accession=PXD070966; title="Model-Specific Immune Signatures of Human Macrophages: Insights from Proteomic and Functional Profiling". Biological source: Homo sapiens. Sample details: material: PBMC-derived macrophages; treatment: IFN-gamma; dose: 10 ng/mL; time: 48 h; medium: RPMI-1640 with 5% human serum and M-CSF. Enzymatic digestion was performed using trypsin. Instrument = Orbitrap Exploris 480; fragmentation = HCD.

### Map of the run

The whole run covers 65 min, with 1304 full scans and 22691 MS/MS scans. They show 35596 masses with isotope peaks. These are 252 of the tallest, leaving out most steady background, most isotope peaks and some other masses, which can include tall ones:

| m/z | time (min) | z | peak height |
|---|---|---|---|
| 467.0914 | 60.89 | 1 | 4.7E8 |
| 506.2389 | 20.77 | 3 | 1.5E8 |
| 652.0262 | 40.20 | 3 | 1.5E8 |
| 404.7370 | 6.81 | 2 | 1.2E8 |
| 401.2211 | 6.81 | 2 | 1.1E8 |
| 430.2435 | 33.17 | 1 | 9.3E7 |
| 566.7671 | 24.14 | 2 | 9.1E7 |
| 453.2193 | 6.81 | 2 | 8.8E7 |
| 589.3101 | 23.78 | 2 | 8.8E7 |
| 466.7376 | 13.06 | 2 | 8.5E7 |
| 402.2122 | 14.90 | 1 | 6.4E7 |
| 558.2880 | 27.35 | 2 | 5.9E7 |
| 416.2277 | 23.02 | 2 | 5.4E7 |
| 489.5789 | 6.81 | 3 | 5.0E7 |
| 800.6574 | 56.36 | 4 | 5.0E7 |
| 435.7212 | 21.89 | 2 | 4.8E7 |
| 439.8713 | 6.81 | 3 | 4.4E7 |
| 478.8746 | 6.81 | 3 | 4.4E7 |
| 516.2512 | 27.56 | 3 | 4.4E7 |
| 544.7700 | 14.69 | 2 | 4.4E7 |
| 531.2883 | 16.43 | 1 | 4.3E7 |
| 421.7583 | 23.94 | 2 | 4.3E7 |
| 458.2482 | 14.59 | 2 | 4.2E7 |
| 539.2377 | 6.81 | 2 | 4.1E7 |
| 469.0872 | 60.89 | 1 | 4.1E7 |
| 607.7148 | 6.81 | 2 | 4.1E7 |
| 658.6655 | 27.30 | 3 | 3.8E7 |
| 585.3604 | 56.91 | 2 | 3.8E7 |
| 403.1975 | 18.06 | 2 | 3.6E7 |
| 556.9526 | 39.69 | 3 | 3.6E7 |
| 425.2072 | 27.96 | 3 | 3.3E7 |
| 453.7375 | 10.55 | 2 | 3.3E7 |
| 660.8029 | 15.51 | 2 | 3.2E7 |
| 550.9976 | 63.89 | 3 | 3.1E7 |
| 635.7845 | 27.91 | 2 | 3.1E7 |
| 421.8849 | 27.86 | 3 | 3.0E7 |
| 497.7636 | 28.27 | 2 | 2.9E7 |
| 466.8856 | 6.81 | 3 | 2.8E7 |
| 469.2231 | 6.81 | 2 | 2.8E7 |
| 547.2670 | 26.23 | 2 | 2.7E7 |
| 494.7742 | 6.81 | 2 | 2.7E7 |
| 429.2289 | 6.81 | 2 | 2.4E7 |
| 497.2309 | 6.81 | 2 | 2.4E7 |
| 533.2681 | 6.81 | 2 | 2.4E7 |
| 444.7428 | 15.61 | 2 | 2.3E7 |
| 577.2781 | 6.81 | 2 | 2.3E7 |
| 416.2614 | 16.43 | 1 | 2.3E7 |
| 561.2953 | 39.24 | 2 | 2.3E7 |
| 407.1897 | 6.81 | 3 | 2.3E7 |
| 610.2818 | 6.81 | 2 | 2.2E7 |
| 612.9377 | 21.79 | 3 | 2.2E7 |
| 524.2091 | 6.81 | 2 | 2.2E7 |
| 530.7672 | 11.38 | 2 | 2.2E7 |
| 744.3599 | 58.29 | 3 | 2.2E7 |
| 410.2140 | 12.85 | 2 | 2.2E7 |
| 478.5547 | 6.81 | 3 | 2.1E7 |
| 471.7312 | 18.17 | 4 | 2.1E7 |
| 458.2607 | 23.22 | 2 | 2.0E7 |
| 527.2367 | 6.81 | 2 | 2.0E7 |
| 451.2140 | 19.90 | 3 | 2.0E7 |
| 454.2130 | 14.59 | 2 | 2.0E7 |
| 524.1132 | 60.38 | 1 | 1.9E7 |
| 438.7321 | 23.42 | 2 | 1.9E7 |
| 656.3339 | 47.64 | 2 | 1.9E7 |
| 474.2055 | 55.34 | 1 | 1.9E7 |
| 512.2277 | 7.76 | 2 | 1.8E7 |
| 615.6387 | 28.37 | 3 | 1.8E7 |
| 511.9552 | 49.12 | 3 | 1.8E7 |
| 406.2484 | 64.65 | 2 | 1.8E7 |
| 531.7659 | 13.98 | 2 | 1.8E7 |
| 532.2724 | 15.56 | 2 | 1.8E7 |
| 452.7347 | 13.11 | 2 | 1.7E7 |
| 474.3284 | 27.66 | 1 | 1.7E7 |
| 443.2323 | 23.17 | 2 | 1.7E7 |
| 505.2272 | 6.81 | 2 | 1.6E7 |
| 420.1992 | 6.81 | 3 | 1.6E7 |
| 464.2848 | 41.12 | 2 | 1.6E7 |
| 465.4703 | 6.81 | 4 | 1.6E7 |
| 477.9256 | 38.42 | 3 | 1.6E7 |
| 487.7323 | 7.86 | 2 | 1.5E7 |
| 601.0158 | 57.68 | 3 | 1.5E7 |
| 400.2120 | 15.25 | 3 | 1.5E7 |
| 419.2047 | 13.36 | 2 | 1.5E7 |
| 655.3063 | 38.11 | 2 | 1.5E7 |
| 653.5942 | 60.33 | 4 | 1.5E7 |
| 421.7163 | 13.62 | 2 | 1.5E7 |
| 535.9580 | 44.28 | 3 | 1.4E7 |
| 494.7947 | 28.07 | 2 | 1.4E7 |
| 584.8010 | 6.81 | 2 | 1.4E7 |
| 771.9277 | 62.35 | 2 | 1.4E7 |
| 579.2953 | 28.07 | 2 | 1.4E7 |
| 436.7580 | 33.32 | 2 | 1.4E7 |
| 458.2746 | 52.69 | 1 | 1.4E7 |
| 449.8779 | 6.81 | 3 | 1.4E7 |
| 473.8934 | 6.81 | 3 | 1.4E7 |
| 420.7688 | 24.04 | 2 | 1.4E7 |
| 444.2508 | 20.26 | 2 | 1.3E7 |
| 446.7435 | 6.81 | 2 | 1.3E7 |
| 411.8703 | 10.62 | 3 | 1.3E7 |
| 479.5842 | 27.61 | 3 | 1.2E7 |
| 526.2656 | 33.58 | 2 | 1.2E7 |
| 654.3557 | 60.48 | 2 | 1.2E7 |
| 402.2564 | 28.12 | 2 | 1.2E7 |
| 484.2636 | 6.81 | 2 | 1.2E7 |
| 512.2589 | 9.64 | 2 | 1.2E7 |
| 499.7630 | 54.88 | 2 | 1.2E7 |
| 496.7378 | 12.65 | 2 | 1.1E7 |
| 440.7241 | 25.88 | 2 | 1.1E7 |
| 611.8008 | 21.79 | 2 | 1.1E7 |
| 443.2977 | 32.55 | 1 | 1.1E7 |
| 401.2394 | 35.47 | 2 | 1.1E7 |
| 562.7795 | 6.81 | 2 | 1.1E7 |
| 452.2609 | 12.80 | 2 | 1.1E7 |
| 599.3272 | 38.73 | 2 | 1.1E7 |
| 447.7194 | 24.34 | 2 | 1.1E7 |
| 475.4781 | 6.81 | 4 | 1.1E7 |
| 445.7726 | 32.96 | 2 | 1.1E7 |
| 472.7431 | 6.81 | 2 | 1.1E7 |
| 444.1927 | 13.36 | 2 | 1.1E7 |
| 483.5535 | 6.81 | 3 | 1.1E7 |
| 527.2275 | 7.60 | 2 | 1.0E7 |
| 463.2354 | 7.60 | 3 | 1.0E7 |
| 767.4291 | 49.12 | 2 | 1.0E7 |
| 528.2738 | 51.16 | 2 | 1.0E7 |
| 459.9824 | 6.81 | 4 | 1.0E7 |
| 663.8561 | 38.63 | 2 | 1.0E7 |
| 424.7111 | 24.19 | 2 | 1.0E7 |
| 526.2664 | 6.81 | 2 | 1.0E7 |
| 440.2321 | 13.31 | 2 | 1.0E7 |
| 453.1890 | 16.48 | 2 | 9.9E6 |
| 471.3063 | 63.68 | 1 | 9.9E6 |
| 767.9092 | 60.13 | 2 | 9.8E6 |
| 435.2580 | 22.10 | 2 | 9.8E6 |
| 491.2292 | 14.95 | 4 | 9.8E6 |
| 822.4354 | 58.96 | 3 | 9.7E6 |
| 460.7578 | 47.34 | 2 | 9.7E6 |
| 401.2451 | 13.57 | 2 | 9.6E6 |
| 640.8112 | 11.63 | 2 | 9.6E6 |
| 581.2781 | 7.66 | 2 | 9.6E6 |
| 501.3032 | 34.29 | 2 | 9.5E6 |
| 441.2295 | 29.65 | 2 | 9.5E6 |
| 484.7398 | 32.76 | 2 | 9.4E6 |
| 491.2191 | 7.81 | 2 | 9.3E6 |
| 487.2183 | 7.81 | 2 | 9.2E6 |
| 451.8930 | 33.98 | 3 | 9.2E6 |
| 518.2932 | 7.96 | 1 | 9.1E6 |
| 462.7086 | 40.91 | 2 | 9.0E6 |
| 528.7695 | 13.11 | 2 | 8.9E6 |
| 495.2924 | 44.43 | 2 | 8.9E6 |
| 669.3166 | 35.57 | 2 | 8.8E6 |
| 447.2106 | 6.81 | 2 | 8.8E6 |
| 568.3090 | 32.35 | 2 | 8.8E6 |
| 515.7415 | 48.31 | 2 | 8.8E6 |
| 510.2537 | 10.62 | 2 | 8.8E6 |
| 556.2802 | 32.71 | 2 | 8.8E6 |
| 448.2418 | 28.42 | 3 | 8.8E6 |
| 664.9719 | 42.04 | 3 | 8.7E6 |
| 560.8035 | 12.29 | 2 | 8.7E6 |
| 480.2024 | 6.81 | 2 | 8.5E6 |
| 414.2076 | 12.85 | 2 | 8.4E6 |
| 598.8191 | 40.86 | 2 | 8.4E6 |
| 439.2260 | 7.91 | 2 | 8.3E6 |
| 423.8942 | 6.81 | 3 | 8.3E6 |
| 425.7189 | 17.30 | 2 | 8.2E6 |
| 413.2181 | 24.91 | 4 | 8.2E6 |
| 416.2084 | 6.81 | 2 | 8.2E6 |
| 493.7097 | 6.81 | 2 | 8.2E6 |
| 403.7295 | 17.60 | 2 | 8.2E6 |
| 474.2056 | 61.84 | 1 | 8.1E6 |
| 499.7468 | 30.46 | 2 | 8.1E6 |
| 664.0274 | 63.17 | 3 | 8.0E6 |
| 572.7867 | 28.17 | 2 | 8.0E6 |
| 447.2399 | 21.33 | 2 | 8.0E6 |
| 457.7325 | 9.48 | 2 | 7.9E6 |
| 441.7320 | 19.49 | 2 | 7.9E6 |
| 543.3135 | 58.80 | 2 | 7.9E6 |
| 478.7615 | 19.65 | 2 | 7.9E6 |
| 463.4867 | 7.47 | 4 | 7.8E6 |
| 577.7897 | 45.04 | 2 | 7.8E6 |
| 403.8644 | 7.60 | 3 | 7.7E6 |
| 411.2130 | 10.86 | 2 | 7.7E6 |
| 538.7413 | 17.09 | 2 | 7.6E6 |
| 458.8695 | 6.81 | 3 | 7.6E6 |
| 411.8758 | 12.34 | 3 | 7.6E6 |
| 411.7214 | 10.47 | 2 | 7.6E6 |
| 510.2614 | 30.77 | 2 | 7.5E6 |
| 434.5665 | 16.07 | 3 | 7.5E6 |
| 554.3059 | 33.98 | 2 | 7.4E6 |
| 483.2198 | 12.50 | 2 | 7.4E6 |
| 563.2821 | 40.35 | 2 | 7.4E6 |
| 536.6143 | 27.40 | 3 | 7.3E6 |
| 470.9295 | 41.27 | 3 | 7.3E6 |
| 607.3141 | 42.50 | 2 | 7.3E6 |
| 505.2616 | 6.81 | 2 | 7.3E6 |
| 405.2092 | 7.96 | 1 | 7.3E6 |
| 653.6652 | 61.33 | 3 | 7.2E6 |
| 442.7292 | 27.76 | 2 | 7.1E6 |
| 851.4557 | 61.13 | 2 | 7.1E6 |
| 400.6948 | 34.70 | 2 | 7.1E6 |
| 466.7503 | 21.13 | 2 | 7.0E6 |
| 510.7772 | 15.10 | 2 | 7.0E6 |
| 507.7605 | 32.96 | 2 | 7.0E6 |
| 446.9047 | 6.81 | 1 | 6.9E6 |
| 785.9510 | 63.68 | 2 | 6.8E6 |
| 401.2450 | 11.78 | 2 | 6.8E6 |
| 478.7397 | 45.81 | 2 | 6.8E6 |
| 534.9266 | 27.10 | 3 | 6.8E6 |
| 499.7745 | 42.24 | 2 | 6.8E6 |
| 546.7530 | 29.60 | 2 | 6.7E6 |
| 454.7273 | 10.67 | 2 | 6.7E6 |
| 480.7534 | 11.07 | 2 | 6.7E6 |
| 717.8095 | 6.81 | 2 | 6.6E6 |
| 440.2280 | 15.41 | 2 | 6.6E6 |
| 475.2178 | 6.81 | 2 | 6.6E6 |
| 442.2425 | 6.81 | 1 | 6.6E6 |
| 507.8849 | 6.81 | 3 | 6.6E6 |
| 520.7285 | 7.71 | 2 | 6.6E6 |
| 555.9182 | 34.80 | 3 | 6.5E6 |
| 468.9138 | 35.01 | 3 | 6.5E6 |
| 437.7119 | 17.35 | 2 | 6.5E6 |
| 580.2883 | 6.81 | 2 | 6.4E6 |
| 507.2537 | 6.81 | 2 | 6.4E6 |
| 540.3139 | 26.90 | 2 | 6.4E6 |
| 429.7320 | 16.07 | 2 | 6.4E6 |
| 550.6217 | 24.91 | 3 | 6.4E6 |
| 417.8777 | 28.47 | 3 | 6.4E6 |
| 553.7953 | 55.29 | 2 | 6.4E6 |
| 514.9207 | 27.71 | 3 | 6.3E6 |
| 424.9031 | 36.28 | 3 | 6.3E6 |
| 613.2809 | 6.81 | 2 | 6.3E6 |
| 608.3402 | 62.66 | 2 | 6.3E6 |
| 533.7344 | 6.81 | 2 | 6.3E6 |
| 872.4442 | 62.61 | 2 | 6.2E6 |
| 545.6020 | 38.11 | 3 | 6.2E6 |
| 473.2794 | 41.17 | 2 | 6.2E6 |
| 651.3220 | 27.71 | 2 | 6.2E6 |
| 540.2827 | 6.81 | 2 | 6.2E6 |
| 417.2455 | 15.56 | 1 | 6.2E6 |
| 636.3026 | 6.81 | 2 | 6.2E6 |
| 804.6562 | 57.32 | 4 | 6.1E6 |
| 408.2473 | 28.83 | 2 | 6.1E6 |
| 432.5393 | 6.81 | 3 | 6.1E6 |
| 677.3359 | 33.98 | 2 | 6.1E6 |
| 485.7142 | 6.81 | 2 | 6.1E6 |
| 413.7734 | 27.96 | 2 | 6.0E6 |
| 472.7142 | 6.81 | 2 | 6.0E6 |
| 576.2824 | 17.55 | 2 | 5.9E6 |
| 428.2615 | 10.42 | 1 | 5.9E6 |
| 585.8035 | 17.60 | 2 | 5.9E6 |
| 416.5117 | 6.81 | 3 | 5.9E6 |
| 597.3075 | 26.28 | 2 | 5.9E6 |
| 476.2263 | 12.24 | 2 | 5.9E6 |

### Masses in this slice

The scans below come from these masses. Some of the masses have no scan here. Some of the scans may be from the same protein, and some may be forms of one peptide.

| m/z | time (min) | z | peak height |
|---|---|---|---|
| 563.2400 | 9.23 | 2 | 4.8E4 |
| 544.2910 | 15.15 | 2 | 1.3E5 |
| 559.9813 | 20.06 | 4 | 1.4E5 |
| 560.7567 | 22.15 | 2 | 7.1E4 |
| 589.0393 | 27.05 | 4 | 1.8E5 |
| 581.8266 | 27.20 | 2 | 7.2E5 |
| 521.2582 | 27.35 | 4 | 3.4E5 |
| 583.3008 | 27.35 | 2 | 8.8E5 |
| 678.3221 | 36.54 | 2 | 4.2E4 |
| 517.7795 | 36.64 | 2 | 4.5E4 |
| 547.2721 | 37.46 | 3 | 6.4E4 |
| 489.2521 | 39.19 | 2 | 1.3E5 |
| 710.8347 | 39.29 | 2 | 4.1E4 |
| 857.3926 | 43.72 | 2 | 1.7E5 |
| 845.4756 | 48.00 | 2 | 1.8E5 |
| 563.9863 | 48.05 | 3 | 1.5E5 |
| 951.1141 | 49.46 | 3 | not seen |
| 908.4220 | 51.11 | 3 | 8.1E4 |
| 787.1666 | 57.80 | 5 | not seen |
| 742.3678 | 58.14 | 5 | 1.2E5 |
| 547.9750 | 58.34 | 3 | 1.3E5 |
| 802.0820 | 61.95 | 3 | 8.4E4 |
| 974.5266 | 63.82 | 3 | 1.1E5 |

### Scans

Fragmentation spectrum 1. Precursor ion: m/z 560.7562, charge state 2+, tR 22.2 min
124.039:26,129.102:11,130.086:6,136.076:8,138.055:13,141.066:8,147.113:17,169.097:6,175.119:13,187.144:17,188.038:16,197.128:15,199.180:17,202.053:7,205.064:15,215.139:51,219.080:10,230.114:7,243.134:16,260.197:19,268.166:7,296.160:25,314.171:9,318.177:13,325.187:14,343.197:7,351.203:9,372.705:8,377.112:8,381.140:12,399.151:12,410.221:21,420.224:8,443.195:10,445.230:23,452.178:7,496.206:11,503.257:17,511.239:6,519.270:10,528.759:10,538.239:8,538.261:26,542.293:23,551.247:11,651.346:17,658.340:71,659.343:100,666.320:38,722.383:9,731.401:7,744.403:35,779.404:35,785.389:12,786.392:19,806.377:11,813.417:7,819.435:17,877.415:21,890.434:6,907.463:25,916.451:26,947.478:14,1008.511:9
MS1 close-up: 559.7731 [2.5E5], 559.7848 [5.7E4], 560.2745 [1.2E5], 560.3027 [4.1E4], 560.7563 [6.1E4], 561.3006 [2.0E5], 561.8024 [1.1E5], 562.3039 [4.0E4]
Proposed sequence: GM[+15.9949]GDPVQSWK
Estimated confidence: very likely
Protein: 2'-5'-oligoadenylate synthase 3 (OAS3, Q9Y6K5)
What each peak is:
129.102: y1-18
130.086: y1-17
141.066: b2-64
147.113: y1
205.064: b2
372.705: y6^2
377.112: b4
420.224: y3
528.759: prec-64^2
744.403: y6
916.451: y8
Looks chimeric with: LTQLYEQAR, charge 2, m/z 561.30; its peaks: y1 175.119, b2 215.139, b3 343.197, y4 503.257, y5 666.320, y6 779.404, y7 907.463, b8 947.478, y8 1008.511

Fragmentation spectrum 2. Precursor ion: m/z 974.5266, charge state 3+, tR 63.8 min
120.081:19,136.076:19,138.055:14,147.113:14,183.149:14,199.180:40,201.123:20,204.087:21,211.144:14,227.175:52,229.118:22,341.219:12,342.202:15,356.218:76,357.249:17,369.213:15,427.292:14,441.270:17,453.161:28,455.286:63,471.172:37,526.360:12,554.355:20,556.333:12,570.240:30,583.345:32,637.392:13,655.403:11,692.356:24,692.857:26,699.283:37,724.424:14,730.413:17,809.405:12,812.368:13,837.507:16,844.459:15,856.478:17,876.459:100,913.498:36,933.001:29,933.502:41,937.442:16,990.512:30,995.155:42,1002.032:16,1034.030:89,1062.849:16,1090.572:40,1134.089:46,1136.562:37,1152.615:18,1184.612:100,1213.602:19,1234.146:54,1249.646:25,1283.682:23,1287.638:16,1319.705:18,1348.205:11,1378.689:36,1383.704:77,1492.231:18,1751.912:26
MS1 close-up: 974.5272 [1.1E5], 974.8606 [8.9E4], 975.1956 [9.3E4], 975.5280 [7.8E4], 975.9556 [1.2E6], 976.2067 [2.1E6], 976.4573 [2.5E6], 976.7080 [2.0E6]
Proposed sequence: LLEVVTSISDIPTGIPVHLELASM[+15.9949]TNR
Estimated confidence: very likely
Protein: ADP-dependent glucokinase (ADPGK, Q9BRR6)
What each peak is:
183.149: internal IP-28
199.180: a2
201.123: internal VT
211.144: internal IP
227.175: b2
229.118: internal EV
342.202: internal LEV
356.218: b3
369.213: internal IPTG
427.292: a4
441.270: internal LEVV
455.286: b4
526.360: a5
554.355: b5
637.392: b6-18
655.403: b6
692.356: y12^2
692.857: y12^2 13C
724.424: b7-18
837.507: b8-18
844.459: y16-64^2
876.459: y16^2
933.001: y17^2
933.502: y17^2 13C
937.442: y8
990.512: y18^2
1002.032: y19-64^2
1034.030: y19^2
1090.572: y20^2
1134.089: y21^2
1152.615: y22-64^2
1184.612: y22^2
1234.146: y23^2
1283.682: y24^2
1319.705: y12-64
1348.205: y25^2
1383.704: y12
1751.912: y16

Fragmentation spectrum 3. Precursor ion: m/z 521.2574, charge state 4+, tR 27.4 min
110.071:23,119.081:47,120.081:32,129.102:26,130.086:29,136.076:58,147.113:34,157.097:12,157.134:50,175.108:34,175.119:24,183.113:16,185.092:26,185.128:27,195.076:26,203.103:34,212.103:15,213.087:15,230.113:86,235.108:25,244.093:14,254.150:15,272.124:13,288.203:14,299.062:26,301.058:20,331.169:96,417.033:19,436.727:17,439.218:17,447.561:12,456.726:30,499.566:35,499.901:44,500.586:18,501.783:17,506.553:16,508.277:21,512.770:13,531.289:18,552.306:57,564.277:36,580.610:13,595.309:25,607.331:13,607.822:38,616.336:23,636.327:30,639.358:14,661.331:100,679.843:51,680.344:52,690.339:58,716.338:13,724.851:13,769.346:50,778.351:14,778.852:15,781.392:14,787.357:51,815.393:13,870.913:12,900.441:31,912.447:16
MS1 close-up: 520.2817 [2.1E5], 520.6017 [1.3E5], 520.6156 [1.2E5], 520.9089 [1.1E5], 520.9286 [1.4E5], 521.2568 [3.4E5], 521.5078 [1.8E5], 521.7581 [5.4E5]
Proposed sequence: TQIAIC[+57.0215]P[+15.9949]NNHEVHIYEK
Estimated confidence: long shot
Other possibilities: TQIAIC[+57.0215]PNNHEVH[+15.9949]IYEK - long shot; TQIAIC[+57.0215]PNNH[+15.9949]EVHIYEK - long shot
Protein: Actin-related protein 2/3 complex subunit 1B (ARPC1B, O15143), if the peptide is right
What each peak is (top candidate):
110.071: immonium H
129.102: y1-18
130.086: y1-17
136.076: immonium Y
147.113: y1
212.103: b2-18
213.087: b2-17
230.113: b2
439.218: y3
552.306: y4
580.610: y14^3
769.346: y12-18^2
778.351: y12^2
778.852: y12^2 13C
900.441: y7-17

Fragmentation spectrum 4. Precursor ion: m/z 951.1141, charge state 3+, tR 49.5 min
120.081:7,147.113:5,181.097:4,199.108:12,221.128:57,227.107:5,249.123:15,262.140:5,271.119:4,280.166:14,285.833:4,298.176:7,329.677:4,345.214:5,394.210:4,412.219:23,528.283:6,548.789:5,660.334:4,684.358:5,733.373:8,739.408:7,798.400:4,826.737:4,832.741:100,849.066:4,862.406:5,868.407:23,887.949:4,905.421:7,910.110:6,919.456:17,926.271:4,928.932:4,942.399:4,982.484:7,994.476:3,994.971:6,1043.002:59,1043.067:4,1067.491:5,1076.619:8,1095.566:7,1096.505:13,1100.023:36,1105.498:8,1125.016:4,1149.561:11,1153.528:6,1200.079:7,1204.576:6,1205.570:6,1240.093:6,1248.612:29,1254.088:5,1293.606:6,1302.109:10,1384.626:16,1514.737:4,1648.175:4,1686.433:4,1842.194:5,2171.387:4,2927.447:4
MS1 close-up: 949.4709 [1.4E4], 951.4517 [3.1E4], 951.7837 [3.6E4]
Proposed sequence: TFPTVNP[+15.9949]STGEVIC[+57.0215]QVAEGDKEDVDK
Estimated confidence: long shot
Protein: Aldehyde dehydrogenase, mitochondrial (ALDH2, P05091), if the peptide is right
What each peak is:
120.081: immonium F
147.113: y1
221.128: a2
249.123: b2
262.140: y2
280.166: internal PTV-18
298.176: internal PTV
412.219: internal PTVN
528.283: b5-18
660.334: b6
733.373: y6
868.407: y24^3
905.421: y8
1096.505: y20^2
1105.498: y10
1153.528: y21^2
1204.576: y11
1205.570: y11 13C
1293.606: y24-17^2
1302.109: y24^2

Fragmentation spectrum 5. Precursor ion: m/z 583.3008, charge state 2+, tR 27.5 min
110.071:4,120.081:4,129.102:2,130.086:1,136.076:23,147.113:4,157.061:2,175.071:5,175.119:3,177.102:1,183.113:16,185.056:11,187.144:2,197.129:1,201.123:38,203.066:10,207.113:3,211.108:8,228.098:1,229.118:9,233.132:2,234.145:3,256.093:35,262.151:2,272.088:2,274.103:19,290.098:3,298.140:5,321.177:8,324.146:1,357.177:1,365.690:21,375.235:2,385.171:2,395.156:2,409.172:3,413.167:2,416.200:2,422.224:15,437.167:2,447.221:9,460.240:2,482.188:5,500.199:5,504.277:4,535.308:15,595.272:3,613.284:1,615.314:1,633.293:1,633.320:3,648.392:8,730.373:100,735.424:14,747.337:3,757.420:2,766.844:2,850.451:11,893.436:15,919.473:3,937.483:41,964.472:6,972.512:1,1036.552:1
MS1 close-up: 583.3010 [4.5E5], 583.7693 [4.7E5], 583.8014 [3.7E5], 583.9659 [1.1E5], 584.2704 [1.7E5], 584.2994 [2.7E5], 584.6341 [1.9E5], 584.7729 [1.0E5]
Proposed sequence: EVSDSLLTSSK
Estimated confidence: near certain
Protein: Perilipin-2 (PLIN2, Q99541)
What each peak is:
129.102: y1-18
130.086: y1-17
147.113: y1
201.123: a2
211.108: b2-18
229.118: b2
234.145: y2
272.088: internal SDS-18
290.098: internal SDS
298.140: b3-18
321.177: y3
413.167: b4-18
422.224: y4
460.240: y9-18^2
500.199: b5-18
535.308: y5
613.284: b6-18
648.392: y6
735.424: y7
850.451: y8
919.473: y9-18
937.483: y9
1036.552: y10

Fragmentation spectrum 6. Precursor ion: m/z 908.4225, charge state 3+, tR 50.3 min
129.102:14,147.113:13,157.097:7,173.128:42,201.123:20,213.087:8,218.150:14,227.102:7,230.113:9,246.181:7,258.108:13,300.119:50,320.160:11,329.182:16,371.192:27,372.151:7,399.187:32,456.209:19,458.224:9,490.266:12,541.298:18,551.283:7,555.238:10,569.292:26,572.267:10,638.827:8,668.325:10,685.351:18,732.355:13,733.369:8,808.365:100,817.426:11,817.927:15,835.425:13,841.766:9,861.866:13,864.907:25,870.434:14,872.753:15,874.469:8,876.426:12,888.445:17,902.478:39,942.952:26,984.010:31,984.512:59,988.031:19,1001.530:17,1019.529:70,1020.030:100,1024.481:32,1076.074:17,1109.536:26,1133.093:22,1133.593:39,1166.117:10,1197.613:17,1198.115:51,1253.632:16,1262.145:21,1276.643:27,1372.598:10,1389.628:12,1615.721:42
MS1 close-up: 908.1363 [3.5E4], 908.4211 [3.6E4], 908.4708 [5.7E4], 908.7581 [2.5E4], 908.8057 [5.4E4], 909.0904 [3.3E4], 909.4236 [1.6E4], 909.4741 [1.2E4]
Proposed sequence: SPDVGLYGVIP[+15.9949]EC[+57.0215]GETYHSDLAEAK
Estimated confidence: long shot
Other possibilities: SPDVGLYGVIPEC[+57.0215]GETYH[+15.9949]SDLAEAK - long shot
Protein: Ras GTPase-activating-like protein IQGAP1 (IQGAP1, P46940), if the peptide is right
What each peak is (top candidate):
129.102: y1-18
147.113: y1
157.097: a2
201.123: y2-17
218.150: y2
300.119: b3
320.160: internal YGV
329.182: y3-18
371.192: a4
399.187: b4
456.209: b5
541.298: a6
551.283: b6-18
569.292: b6
732.355: b7
733.369: y7
861.866: y15^2
870.434: y8
888.445: b9
1001.530: b10

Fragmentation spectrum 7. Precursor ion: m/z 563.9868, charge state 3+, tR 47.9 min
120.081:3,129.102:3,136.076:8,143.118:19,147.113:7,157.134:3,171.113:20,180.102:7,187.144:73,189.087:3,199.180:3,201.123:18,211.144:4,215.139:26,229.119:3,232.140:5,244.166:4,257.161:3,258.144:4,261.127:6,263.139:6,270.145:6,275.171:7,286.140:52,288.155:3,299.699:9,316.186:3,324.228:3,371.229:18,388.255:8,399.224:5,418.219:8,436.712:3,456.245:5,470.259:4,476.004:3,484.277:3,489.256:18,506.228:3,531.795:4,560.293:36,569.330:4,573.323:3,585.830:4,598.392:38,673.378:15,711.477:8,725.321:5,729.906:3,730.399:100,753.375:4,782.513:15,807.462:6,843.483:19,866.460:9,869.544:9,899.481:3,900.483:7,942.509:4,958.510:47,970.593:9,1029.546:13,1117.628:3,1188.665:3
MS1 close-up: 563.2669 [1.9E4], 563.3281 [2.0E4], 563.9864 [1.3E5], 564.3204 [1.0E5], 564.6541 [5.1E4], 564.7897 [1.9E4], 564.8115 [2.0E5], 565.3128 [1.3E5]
Proposed sequence: TITSVAM[+15.9949]TSALPIIQK
Estimated confidence: near certain
Protein: Perilipin-2 (PLIN2, Q99541)
What each peak is:
129.102: y1-18
147.113: y1
187.144: a2
215.139: b2
257.161: y2-18
258.144: y2-17
270.145: internal TSV-18
275.171: y2
288.155: internal TSV
299.699: y5^2
316.186: b3
324.228: internal LPI
371.229: y3-17
388.255: y3
484.277: b5-18
573.323: b6
585.830: y11-18^2
598.392: y5
711.477: y6
782.513: y7
869.544: y8
970.593: y9
1117.628: y10
1188.665: y11
Looks chimeric with: VADIGLAAWGR, charge 2, m/z 564.81; its peaks: b2 171.113, y2 232.140, b3 286.140, b4 399.224, y3 418.219, b5 456.245, y4 489.256, y5 560.293, b6 569.330, y6 673.378, y7 730.399, y8 843.483, y9 958.510, y10 1029.546

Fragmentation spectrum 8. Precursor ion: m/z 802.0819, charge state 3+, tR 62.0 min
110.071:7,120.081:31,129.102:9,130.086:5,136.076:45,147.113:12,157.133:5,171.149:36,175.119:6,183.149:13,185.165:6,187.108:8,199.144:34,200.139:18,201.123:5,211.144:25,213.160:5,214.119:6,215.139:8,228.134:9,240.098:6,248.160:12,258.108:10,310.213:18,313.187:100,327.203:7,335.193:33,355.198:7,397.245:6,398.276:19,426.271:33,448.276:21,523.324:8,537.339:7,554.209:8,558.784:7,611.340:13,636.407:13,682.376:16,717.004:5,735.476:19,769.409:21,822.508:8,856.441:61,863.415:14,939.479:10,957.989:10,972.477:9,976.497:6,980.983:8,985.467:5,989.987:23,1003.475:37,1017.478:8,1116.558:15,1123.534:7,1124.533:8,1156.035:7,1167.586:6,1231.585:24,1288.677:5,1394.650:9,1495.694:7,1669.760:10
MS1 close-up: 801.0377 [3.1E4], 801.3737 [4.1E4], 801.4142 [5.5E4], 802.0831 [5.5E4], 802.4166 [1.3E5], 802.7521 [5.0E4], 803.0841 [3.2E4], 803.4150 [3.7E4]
Proposed sequence: VVNLPLVSSTYDLM[+15.9949]SSAYLSTK
Estimated confidence: near certain
Protein: Perilipin-2 (PLIN2, Q99541)
What each peak is:
129.102: y1-18
130.086: y1-17
136.076: immonium Y
147.113: y1
171.149: a2
183.149: internal LP-28
185.165: internal LV-28
187.108: internal VS
199.144: b2
200.139: internal NL-28
201.123: internal LS
211.144: internal LP
213.160: internal LV
214.119: internal VN
228.134: internal NL
248.160: y2
310.213: internal PLV
313.187: b3
327.203: internal VNL
335.193: y3
397.245: internal PLVS
398.276: a4
426.271: b4
448.276: y4
523.324: b5
558.784: y10^2
611.340: y5
636.407: b6
682.376: y6
735.476: b7
769.409: y7
822.508: b8
856.441: y8
939.479: y9-64
957.989: y18-64^2
980.983: y18-18^2
985.467: y9-18
989.987: y18^2
1003.475: y9
1116.558: y10
1167.586: y11-64
1231.585: y11
1288.677: b12
1394.650: y12
1495.694: y13
1669.760: y15

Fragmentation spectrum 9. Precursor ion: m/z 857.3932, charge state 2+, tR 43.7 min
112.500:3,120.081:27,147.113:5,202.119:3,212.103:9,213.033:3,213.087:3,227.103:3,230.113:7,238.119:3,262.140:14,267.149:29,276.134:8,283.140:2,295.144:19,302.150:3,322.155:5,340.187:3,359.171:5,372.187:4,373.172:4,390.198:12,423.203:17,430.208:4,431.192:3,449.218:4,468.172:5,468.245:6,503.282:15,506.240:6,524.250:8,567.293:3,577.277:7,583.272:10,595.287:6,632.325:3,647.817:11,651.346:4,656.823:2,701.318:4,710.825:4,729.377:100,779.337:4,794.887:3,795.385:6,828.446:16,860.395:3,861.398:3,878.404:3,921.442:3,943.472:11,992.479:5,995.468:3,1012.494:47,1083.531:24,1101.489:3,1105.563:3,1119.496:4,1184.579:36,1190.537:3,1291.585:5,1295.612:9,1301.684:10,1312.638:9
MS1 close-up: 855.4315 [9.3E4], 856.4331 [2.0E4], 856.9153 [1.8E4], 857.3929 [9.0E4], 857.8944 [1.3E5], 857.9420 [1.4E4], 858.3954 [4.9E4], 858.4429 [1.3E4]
Proposed sequence: not identified

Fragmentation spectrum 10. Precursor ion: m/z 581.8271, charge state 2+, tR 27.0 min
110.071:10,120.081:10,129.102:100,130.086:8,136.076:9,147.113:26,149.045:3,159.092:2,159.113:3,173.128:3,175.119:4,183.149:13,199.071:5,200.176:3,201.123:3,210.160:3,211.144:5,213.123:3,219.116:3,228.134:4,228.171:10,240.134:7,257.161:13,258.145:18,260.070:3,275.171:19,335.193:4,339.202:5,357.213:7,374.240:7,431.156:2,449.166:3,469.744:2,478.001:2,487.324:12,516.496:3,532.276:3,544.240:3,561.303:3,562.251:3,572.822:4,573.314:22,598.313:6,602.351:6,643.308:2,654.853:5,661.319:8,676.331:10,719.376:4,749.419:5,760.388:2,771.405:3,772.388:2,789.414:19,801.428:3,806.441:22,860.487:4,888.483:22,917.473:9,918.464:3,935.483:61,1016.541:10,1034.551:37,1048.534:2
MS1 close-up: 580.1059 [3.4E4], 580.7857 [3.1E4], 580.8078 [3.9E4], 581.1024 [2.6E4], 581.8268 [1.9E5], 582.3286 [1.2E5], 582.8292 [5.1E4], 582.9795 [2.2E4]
Proposed sequence: KVEGFDLVQK
Estimated confidence: near certain
Protein: Perilipin-2 (PLIN2, Q99541)
What each peak is:
120.081: immonium F
129.102: y1-18
130.086: y1-17
147.113: y1
200.176: a2
210.160: b2-18
211.144: b2-17
228.134: internal VQ
228.171: b2
257.161: y2-18
258.145: y2-17
275.171: y2
339.202: b3-18
357.213: b3
374.240: y3
449.166: internal EGFD
487.324: y4
561.303: b5
572.822: prec-18^2
573.314: prec-17^2
602.351: y5
676.331: b6
749.419: y6
771.405: b7-18
772.388: b7-17
789.414: b7
806.441: y7
860.487: a8
888.483: b8
917.473: y8-18
918.464: y8-17
935.483: y8
1016.541: b9
1034.551: y9

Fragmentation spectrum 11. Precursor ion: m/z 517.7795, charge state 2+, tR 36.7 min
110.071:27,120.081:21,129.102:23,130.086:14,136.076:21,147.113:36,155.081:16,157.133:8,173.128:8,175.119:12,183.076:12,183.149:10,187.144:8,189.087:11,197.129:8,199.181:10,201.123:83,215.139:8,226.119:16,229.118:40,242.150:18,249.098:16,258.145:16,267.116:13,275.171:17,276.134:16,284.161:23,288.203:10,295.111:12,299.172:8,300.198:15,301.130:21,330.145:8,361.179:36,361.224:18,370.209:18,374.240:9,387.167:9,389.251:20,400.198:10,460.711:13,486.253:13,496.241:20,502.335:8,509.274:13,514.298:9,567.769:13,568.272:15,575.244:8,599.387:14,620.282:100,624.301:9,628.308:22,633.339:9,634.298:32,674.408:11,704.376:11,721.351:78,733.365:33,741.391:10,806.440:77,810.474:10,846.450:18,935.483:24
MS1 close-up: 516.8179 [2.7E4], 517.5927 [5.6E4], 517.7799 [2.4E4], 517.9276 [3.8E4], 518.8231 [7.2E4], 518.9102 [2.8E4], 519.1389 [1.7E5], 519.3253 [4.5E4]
Compared with scan 10, the neutral mass is about 128.10 Da lighter. Shared peaks include scan 10's y1, y2, y3, y7 and y8. Shifted by that mass: scan 10's b3 to 229.118 (b2 here).
Proposed sequence: VEGFDLVQK
Estimated confidence: near certain
Protein: Perilipin-2 (PLIN2, Q99541)
What each peak is:
120.081: immonium F
129.102: y1-18
130.086: y1-17
147.113: y1
201.123: a2
229.118: b2
258.145: a3
275.171: y2
374.240: y3
806.440: y7
935.483: y8

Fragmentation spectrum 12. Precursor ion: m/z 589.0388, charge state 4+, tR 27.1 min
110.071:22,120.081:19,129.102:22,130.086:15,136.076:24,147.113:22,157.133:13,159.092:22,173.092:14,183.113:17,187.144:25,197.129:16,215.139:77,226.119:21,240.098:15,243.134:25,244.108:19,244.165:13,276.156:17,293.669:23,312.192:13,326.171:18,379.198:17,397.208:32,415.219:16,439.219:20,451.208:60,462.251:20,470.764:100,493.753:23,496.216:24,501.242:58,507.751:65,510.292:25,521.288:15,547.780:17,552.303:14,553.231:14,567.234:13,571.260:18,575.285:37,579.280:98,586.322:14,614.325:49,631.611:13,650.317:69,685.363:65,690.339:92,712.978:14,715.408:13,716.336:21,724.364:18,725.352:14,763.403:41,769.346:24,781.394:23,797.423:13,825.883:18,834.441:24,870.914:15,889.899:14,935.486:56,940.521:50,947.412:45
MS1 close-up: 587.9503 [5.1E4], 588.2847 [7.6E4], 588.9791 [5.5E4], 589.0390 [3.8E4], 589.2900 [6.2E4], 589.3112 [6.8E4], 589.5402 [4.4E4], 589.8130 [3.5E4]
Proposed sequence: DRTQIAIC[+57.0215]P[+15.9949]NNHEVHIYEK
Estimated confidence: long shot
Other possibilities: DRTQIAIC[+57.0215]PNNH[+15.9949]EVHIYEK - long shot; DRTQIAIC[+57.0215]PNNHEVH[+15.9949]IYEK - long shot
Protein: Actin-related protein 2/3 complex subunit 1B (ARPC1B, O15143), if the peptide is right
What each peak is (top candidate):
110.071: immonium H
129.102: y1-18
130.086: y1-17
136.076: immonium Y
147.113: y1
276.156: y2
439.219: y3
501.242: b4
552.303: y4
614.325: b5
685.363: b6
769.346: y12-18^2
825.883: y13-18^2

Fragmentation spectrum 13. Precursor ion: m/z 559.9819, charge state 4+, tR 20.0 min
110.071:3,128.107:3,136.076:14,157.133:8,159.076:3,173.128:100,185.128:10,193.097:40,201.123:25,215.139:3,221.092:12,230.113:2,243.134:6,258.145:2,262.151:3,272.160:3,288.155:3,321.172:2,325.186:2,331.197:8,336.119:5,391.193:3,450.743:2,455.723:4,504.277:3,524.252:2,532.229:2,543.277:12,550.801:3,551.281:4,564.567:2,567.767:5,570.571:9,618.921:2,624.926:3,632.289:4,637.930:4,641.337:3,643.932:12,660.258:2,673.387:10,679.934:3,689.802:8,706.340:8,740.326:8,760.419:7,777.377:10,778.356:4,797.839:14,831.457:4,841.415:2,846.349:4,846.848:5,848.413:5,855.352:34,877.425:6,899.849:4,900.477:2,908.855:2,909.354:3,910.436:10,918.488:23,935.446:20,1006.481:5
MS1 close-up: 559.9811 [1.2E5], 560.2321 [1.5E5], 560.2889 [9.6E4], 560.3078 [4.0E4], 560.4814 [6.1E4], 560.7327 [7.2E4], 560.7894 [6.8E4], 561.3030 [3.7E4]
Proposed sequence: SIGYDDTDESH[+15.9949]C[+57.0215]AEHIESR
Estimated confidence: long shot
Protein: Perilipin-2 (PLIN2, Q99541), if the peptide is right
What each peak is:
110.071: immonium H
136.076: immonium Y
173.128: a2
201.123: b2
258.145: b3
262.151: y2
321.172: y5^2
336.119: internal GYD
391.193: y3
504.277: y4
641.337: y5
841.415: y7
899.849: y15-18^2
908.855: y15^2
909.354: y15^2 13C

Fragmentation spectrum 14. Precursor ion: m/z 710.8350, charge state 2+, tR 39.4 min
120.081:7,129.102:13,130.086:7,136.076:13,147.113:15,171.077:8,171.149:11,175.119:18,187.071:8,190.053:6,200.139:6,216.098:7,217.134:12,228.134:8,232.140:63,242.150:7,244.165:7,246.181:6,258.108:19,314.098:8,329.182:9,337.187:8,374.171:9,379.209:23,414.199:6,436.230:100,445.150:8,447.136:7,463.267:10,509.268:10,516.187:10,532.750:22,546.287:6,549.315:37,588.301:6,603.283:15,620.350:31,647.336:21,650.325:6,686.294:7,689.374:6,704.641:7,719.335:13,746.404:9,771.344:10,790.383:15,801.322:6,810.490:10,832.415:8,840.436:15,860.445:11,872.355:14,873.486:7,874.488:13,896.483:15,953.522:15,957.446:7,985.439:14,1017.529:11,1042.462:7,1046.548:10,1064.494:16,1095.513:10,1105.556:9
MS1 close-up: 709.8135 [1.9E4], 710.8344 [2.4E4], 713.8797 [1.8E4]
Proposed sequence: GEAVGVHC[+47.9847]ALGFGR
Estimated confidence: very likely
Protein: Dual specificity protein phosphatase 23 (DUSP23, Q9BVJ7)
What each peak is:
120.081: immonium F
175.119: y1
187.071: b2
228.134: internal AVG
232.140: y2
242.150: internal ALG
258.108: b3
379.209: y3
414.199: b5
436.230: y4
445.150: internal GVHC[+47.9847]
532.750: y10^2
549.315: y5
620.350: y6
650.325: b7
771.344: y7
801.322: b8
872.355: b9
957.446: a10
985.439: b10
1042.462: b11
1064.494: y10

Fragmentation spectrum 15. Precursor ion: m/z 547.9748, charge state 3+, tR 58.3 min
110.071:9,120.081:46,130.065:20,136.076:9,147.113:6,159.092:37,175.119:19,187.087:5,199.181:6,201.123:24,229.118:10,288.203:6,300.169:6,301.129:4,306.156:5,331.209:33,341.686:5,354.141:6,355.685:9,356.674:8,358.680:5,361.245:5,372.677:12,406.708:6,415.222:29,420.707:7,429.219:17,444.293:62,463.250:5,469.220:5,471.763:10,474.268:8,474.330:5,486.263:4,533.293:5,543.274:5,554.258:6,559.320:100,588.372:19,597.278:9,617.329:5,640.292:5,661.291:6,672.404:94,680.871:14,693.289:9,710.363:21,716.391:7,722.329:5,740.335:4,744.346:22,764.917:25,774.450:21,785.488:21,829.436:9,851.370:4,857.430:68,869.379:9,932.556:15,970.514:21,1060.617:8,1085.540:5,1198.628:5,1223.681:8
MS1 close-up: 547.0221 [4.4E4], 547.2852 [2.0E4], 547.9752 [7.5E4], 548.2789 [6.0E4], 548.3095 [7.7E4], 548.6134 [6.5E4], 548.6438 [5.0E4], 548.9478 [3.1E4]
Proposed sequence: LPAHYQFLLDLGVR
Estimated confidence: near certain
Protein: Dual specificity protein phosphatase 23 (DUSP23, Q9BVJ7)
What each peak is:
110.071: immonium H
120.081: immonium F
136.076: immonium Y
175.119: y1
201.123: internal LD-28
229.118: internal LD
301.129: internal HY
306.156: internal PAH
331.209: y3
355.685: b6^2
420.707: b7-17^2
429.219: b7^2
444.293: y4
469.220: internal PAHY
533.293: b9-18^2
559.320: y5
597.278: internal PAHYQ
672.404: y6
680.871: y11^2
710.363: b6
716.391: y12^2
744.346: internal PAHYQF
764.917: y13^2
785.488: y7
829.436: a7
857.430: b7
932.556: y8
970.514: b8
1060.617: y9
1198.628: b10
1223.681: y10
Looks chimeric with: TDHLSWEWNLTIK, charge 3, m/z 548.28; its peaks: y1 147.113, b3 354.141, y3 361.245, y4 474.330, b5 554.258, y5 588.372, b6 740.335, y6 774.450, b7 869.379

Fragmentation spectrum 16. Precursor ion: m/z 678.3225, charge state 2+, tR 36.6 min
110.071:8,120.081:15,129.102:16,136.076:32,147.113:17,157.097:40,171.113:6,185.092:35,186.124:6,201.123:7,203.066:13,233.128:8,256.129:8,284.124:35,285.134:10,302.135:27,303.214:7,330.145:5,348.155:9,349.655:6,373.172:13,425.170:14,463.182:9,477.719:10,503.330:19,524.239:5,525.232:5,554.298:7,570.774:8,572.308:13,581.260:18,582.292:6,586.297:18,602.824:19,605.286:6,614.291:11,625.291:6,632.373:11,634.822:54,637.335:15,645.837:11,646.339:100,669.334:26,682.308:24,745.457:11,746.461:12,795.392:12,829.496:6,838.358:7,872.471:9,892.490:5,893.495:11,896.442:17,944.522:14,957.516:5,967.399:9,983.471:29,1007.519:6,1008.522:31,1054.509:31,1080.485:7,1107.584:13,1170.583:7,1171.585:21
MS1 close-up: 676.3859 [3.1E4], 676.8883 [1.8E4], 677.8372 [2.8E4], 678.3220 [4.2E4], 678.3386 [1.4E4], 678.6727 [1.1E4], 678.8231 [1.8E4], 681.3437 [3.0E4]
Proposed sequence: DSVASTITGVM[+31.9898]DK
Estimated confidence: very likely
Protein: Perilipin-2 (PLIN2, Q99541)
What each peak is:
129.102: y1-18
147.113: y1
203.066: b2
284.124: b3-18
302.135: b3
373.172: b4
425.170: y3
524.239: y4
581.260: y5
682.308: y6
795.392: y7
896.442: y8
983.471: y9
1054.509: y10

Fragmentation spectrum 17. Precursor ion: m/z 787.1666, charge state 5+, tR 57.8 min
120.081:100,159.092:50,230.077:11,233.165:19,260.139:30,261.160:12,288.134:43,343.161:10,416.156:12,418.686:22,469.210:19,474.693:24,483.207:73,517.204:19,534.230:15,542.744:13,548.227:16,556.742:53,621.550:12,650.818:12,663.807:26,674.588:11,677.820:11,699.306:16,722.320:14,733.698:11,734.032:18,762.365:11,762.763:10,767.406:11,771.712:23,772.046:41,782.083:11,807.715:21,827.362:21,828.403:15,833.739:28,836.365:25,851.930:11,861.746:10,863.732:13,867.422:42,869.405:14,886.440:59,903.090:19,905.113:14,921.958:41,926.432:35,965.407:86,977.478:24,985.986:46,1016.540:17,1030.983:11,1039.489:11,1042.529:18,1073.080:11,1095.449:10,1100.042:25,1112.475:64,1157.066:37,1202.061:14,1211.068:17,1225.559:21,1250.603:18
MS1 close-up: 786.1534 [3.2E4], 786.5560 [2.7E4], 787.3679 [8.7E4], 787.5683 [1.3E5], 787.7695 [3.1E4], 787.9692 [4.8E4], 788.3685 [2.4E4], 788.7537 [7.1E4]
Proposed sequence: AQAHAENNEFITW[+15.9949]NDIQAC[+57.0215]VDHVNLVVQEEHER
Estimated confidence: long shot
Other possibilities: AQAHAENNEFITWNDIQAC[+57.0215]VDH[+15.9949]VNLVVQEEHER - long shot
Protein: Ras GTPase-activating-like protein IQGAP1 (IQGAP1, P46940), if the peptide is right
What each peak is (top candidate):
120.081: immonium F
159.092: immonium W
230.077: internal ND
233.165: internal FI-28
261.160: internal FI
343.161: internal NDI
418.686: b8^2
474.693: b9-17^2
483.207: b9^2
548.227: b10-17^2
556.742: b10^2
663.807: b12^2
699.306: y5
722.320: b7
827.362: y6
836.365: b8
851.930: y14^2
869.405: y21^3
903.090: y22^3
926.432: y7
965.407: b9
1095.449: b10-17
1112.475: b10
1225.559: b11

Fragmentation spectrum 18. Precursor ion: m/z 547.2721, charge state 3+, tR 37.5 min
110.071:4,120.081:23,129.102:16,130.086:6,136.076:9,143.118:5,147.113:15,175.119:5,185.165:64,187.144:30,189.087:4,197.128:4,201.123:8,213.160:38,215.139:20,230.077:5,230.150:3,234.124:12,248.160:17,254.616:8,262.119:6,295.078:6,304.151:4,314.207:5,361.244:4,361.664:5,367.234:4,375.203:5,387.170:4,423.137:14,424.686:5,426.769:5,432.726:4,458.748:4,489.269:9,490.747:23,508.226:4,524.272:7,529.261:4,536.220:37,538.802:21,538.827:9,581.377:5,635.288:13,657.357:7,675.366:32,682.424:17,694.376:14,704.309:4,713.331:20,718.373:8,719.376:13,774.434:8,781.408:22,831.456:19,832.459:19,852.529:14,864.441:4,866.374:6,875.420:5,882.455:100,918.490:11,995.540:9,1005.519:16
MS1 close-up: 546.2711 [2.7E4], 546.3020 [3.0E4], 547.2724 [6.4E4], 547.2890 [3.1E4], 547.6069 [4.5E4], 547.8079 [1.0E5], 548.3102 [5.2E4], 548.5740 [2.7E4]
Proposed sequence: M[+15.9949]M[+15.9949]QLVSSGVENALTK
Estimated confidence: near certain
Protein: Perilipin-2 (PLIN2, Q99541)
What each peak is:
129.102: y1-18
130.086: y1-17
147.113: y1
230.150: y2-18
248.160: y2
295.078: b2
361.244: y3
423.137: b3
508.226: a4
536.220: b4
635.288: b5
657.357: y6-18
675.366: y6
704.309: b6-18
774.434: y7
831.456: y8
832.459: y8 13C
866.374: b8
918.490: y9
1005.519: y10
Looks chimeric with: VLTSGIFETK, charge 2, m/z 547.81; its peaks: b2 213.160, b3 314.207, y4 524.272, y6 694.376, y7 781.408, y8 882.455, y9 995.540

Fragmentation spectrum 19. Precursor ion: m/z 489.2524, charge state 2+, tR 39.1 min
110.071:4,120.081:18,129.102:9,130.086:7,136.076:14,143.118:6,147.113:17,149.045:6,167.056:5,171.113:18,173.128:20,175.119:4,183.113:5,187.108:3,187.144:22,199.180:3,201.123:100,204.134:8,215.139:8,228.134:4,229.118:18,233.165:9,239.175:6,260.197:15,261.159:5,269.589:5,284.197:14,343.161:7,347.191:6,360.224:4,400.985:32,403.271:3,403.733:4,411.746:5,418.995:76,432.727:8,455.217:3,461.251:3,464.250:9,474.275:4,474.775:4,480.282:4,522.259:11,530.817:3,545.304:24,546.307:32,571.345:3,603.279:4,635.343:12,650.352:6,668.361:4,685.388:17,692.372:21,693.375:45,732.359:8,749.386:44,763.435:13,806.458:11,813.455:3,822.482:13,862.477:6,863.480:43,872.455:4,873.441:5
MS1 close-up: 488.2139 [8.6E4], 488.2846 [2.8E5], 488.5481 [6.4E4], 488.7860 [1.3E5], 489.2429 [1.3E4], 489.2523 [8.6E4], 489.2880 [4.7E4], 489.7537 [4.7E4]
Proposed sequence: DLNLM[+15.9949]DIK
Estimated confidence: likely
Other possibilities: DLNIM[+15.9949]DIK - long shot
Protein: Ras GTPase-activating-like protein IQGAP1 (IQGAP1, P46940) (or a close relative)
What each peak is (top candidate):
129.102: y1-18
130.086: y1-17
147.113: y1
201.123: a2
229.118: b2
260.197: y2
343.161: b3
522.259: y4
571.345: y5-64
603.279: b5
635.343: y5
685.388: y6-64
732.359: y6-17
749.386: y6
862.477: y7

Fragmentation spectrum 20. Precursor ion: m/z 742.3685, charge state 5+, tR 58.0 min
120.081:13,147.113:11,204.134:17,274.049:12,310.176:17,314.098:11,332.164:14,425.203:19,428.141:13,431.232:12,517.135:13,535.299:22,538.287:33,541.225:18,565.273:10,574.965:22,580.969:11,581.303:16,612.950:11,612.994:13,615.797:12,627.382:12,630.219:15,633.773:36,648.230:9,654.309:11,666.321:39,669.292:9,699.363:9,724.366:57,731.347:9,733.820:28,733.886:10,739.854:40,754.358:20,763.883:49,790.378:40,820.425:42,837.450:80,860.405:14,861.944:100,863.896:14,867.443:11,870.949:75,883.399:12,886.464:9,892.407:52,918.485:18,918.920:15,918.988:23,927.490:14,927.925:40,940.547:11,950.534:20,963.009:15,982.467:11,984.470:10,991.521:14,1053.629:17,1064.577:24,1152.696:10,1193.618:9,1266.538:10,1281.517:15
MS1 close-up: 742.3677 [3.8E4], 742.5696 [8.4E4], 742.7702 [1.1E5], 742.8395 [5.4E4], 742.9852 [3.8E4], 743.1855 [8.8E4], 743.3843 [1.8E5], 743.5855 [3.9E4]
Proposed sequence: LGQHVPTLHPTSEELTIAGM[+15.9949]TFTTFDLGGHEQAR
Estimated confidence: very likely
Protein: Small COPII coat GTPase SAR1A (SAR1A, Q9NR31)
What each peak is:
120.081: immonium F
535.299: b5
565.273: y10^2
580.969: b16^3
581.303: b16^3 13C
615.797: y11^2
666.321: y12^2
699.363: b13^2
731.347: y13-17^2
739.854: y13^2
754.358: y7
763.883: b14^2
790.378: y14^2
820.425: b15^2
860.405: y16-64^2
861.944: b16-18^2
863.896: y15^2
867.443: y8
870.949: b16^2
883.399: y16-18^2
892.407: y16^2
918.485: b17-18^2
918.920: y17-18^2
918.988: b17-18^2 13C
927.490: b17^2
927.925: y17^2
963.009: b18^2
982.467: y9
984.470: y18^2
991.521: b19^2

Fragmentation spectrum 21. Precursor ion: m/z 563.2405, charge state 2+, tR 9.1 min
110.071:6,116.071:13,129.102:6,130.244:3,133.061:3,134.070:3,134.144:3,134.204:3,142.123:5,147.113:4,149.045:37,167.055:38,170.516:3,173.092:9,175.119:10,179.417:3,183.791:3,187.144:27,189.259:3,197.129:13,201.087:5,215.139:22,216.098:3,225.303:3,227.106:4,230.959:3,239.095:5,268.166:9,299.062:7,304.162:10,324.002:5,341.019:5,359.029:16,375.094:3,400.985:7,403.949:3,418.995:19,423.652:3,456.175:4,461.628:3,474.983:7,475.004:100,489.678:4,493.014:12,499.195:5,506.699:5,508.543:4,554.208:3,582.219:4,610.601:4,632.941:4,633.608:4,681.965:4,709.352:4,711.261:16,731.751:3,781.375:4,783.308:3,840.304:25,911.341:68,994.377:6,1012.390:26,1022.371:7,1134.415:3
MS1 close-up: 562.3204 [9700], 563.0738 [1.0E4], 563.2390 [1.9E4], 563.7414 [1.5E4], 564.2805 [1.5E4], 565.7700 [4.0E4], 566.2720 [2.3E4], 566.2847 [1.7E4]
Proposed sequence: LTAEEM[+31.9898]DER
Estimated confidence: very likely
Protein: Ras GTPase-activating-like protein IQGAP1 (IQGAP1, P46940)
What each peak is:
175.119: y1
187.144: a2
197.129: b2-18
215.139: b2
268.166: b3-18
304.162: y2
456.175: y7^2
506.699: y8^2
582.219: y4
711.261: y5
840.304: y6
911.341: y7
994.377: y8-18
1012.390: y8

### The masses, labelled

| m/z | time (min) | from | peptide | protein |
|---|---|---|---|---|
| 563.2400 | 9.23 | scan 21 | LTAEEM[+31.9898]DER | IQGAP1 |
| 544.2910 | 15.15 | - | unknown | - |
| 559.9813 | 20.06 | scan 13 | SIGYDDTDESH[+15.9949]C[+57.0215]AEHIESR (only a guess) | PLIN2, if the peptide is right |
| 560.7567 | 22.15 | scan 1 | GM[+15.9949]GDPVQSWK | OAS3 |
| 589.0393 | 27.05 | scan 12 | DRTQIAIC[+57.0215]P[+15.9949]NNHEVHIYEK (only a guess) | ARPC1B, if the peptide is right |
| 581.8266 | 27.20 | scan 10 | KVEGFDLVQK | PLIN2 |
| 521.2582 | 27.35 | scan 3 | TQIAIC[+57.0215]P[+15.9949]NNHEVHIYEK (only a guess) | ARPC1B, if the peptide is right |
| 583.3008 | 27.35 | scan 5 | EVSDSLLTSSK | PLIN2 |
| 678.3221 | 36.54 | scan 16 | DSVASTITGVM[+31.9898]DK | PLIN2 |
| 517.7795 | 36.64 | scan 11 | VEGFDLVQK | PLIN2 |
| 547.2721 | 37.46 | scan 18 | M[+15.9949]M[+15.9949]QLVSSGVENALTK | PLIN2 |
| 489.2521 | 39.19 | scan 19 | DLNLM[+15.9949]DIK (I or L uncertain) | IQGAP1 (or a close relative) |
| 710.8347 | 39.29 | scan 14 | GEAVGVHC[+47.9847]ALGFGR | DUSP23 |
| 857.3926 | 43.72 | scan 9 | unknown | - |
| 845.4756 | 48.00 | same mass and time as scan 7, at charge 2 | TITSVAM[+15.9949]TSALPIIQK | PLIN2 |
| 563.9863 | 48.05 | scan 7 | TITSVAM[+15.9949]TSALPIIQK | PLIN2 |
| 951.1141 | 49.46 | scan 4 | TFPTVNP[+15.9949]STGEVIC[+57.0215]QVAEGDKEDVDK (only a guess) | ALDH2, if the peptide is right |
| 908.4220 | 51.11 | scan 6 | SPDVGLYGVIP[+15.9949]EC[+57.0215]GETYHSDLAEAK (only a guess) | IQGAP1, if the peptide is right |
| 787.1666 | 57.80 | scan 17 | AQAHAENNEFITW[+15.9949]NDIQAC[+57.0215]VDHVNLVVQEEHER (only a guess) | IQGAP1, if the peptide is right |
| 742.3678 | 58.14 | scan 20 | LGQHVPTLHPTSEELTIAGM[+15.9949]TFTTFDLGGHEQAR | SAR1A |
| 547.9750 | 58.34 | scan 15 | LPAHYQFLLDLGVR | DUSP23 |
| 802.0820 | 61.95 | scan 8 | VVNLPLVSSTYDLM[+15.9949]SSAYLSTK | PLIN2 |
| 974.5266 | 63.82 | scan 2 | LLEVVTSISDIPTGIPVHLELASM[+15.9949]TNR | ADPGK |

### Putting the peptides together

- Scans 5, 7, 8, 10, 11, 16 and 18: 7 peptides of Perilipin-2 (PLIN2, Q99541). These scans cover residues 16-37, 56-71, 128-140, 168-182, 204-213 and 365-375 of its 437 residues. Scan 13 may belong here too.
- Scans 14 and 15: 2 peptides of Dual specificity protein phosphatase 23 (DUSP23, Q9BVJ7). These scans cover residues 24-37 and 88-101 of its 150 residues.
- Scans 19 and 21: 2 peptides of Ras GTPase-activating-like protein IQGAP1 (IQGAP1, P46940). These scans cover residues 26-34 and 909-916 of its 1657 residues. 1 of the peptides could also come from a close relative. Scans 6 and 17 may belong here too.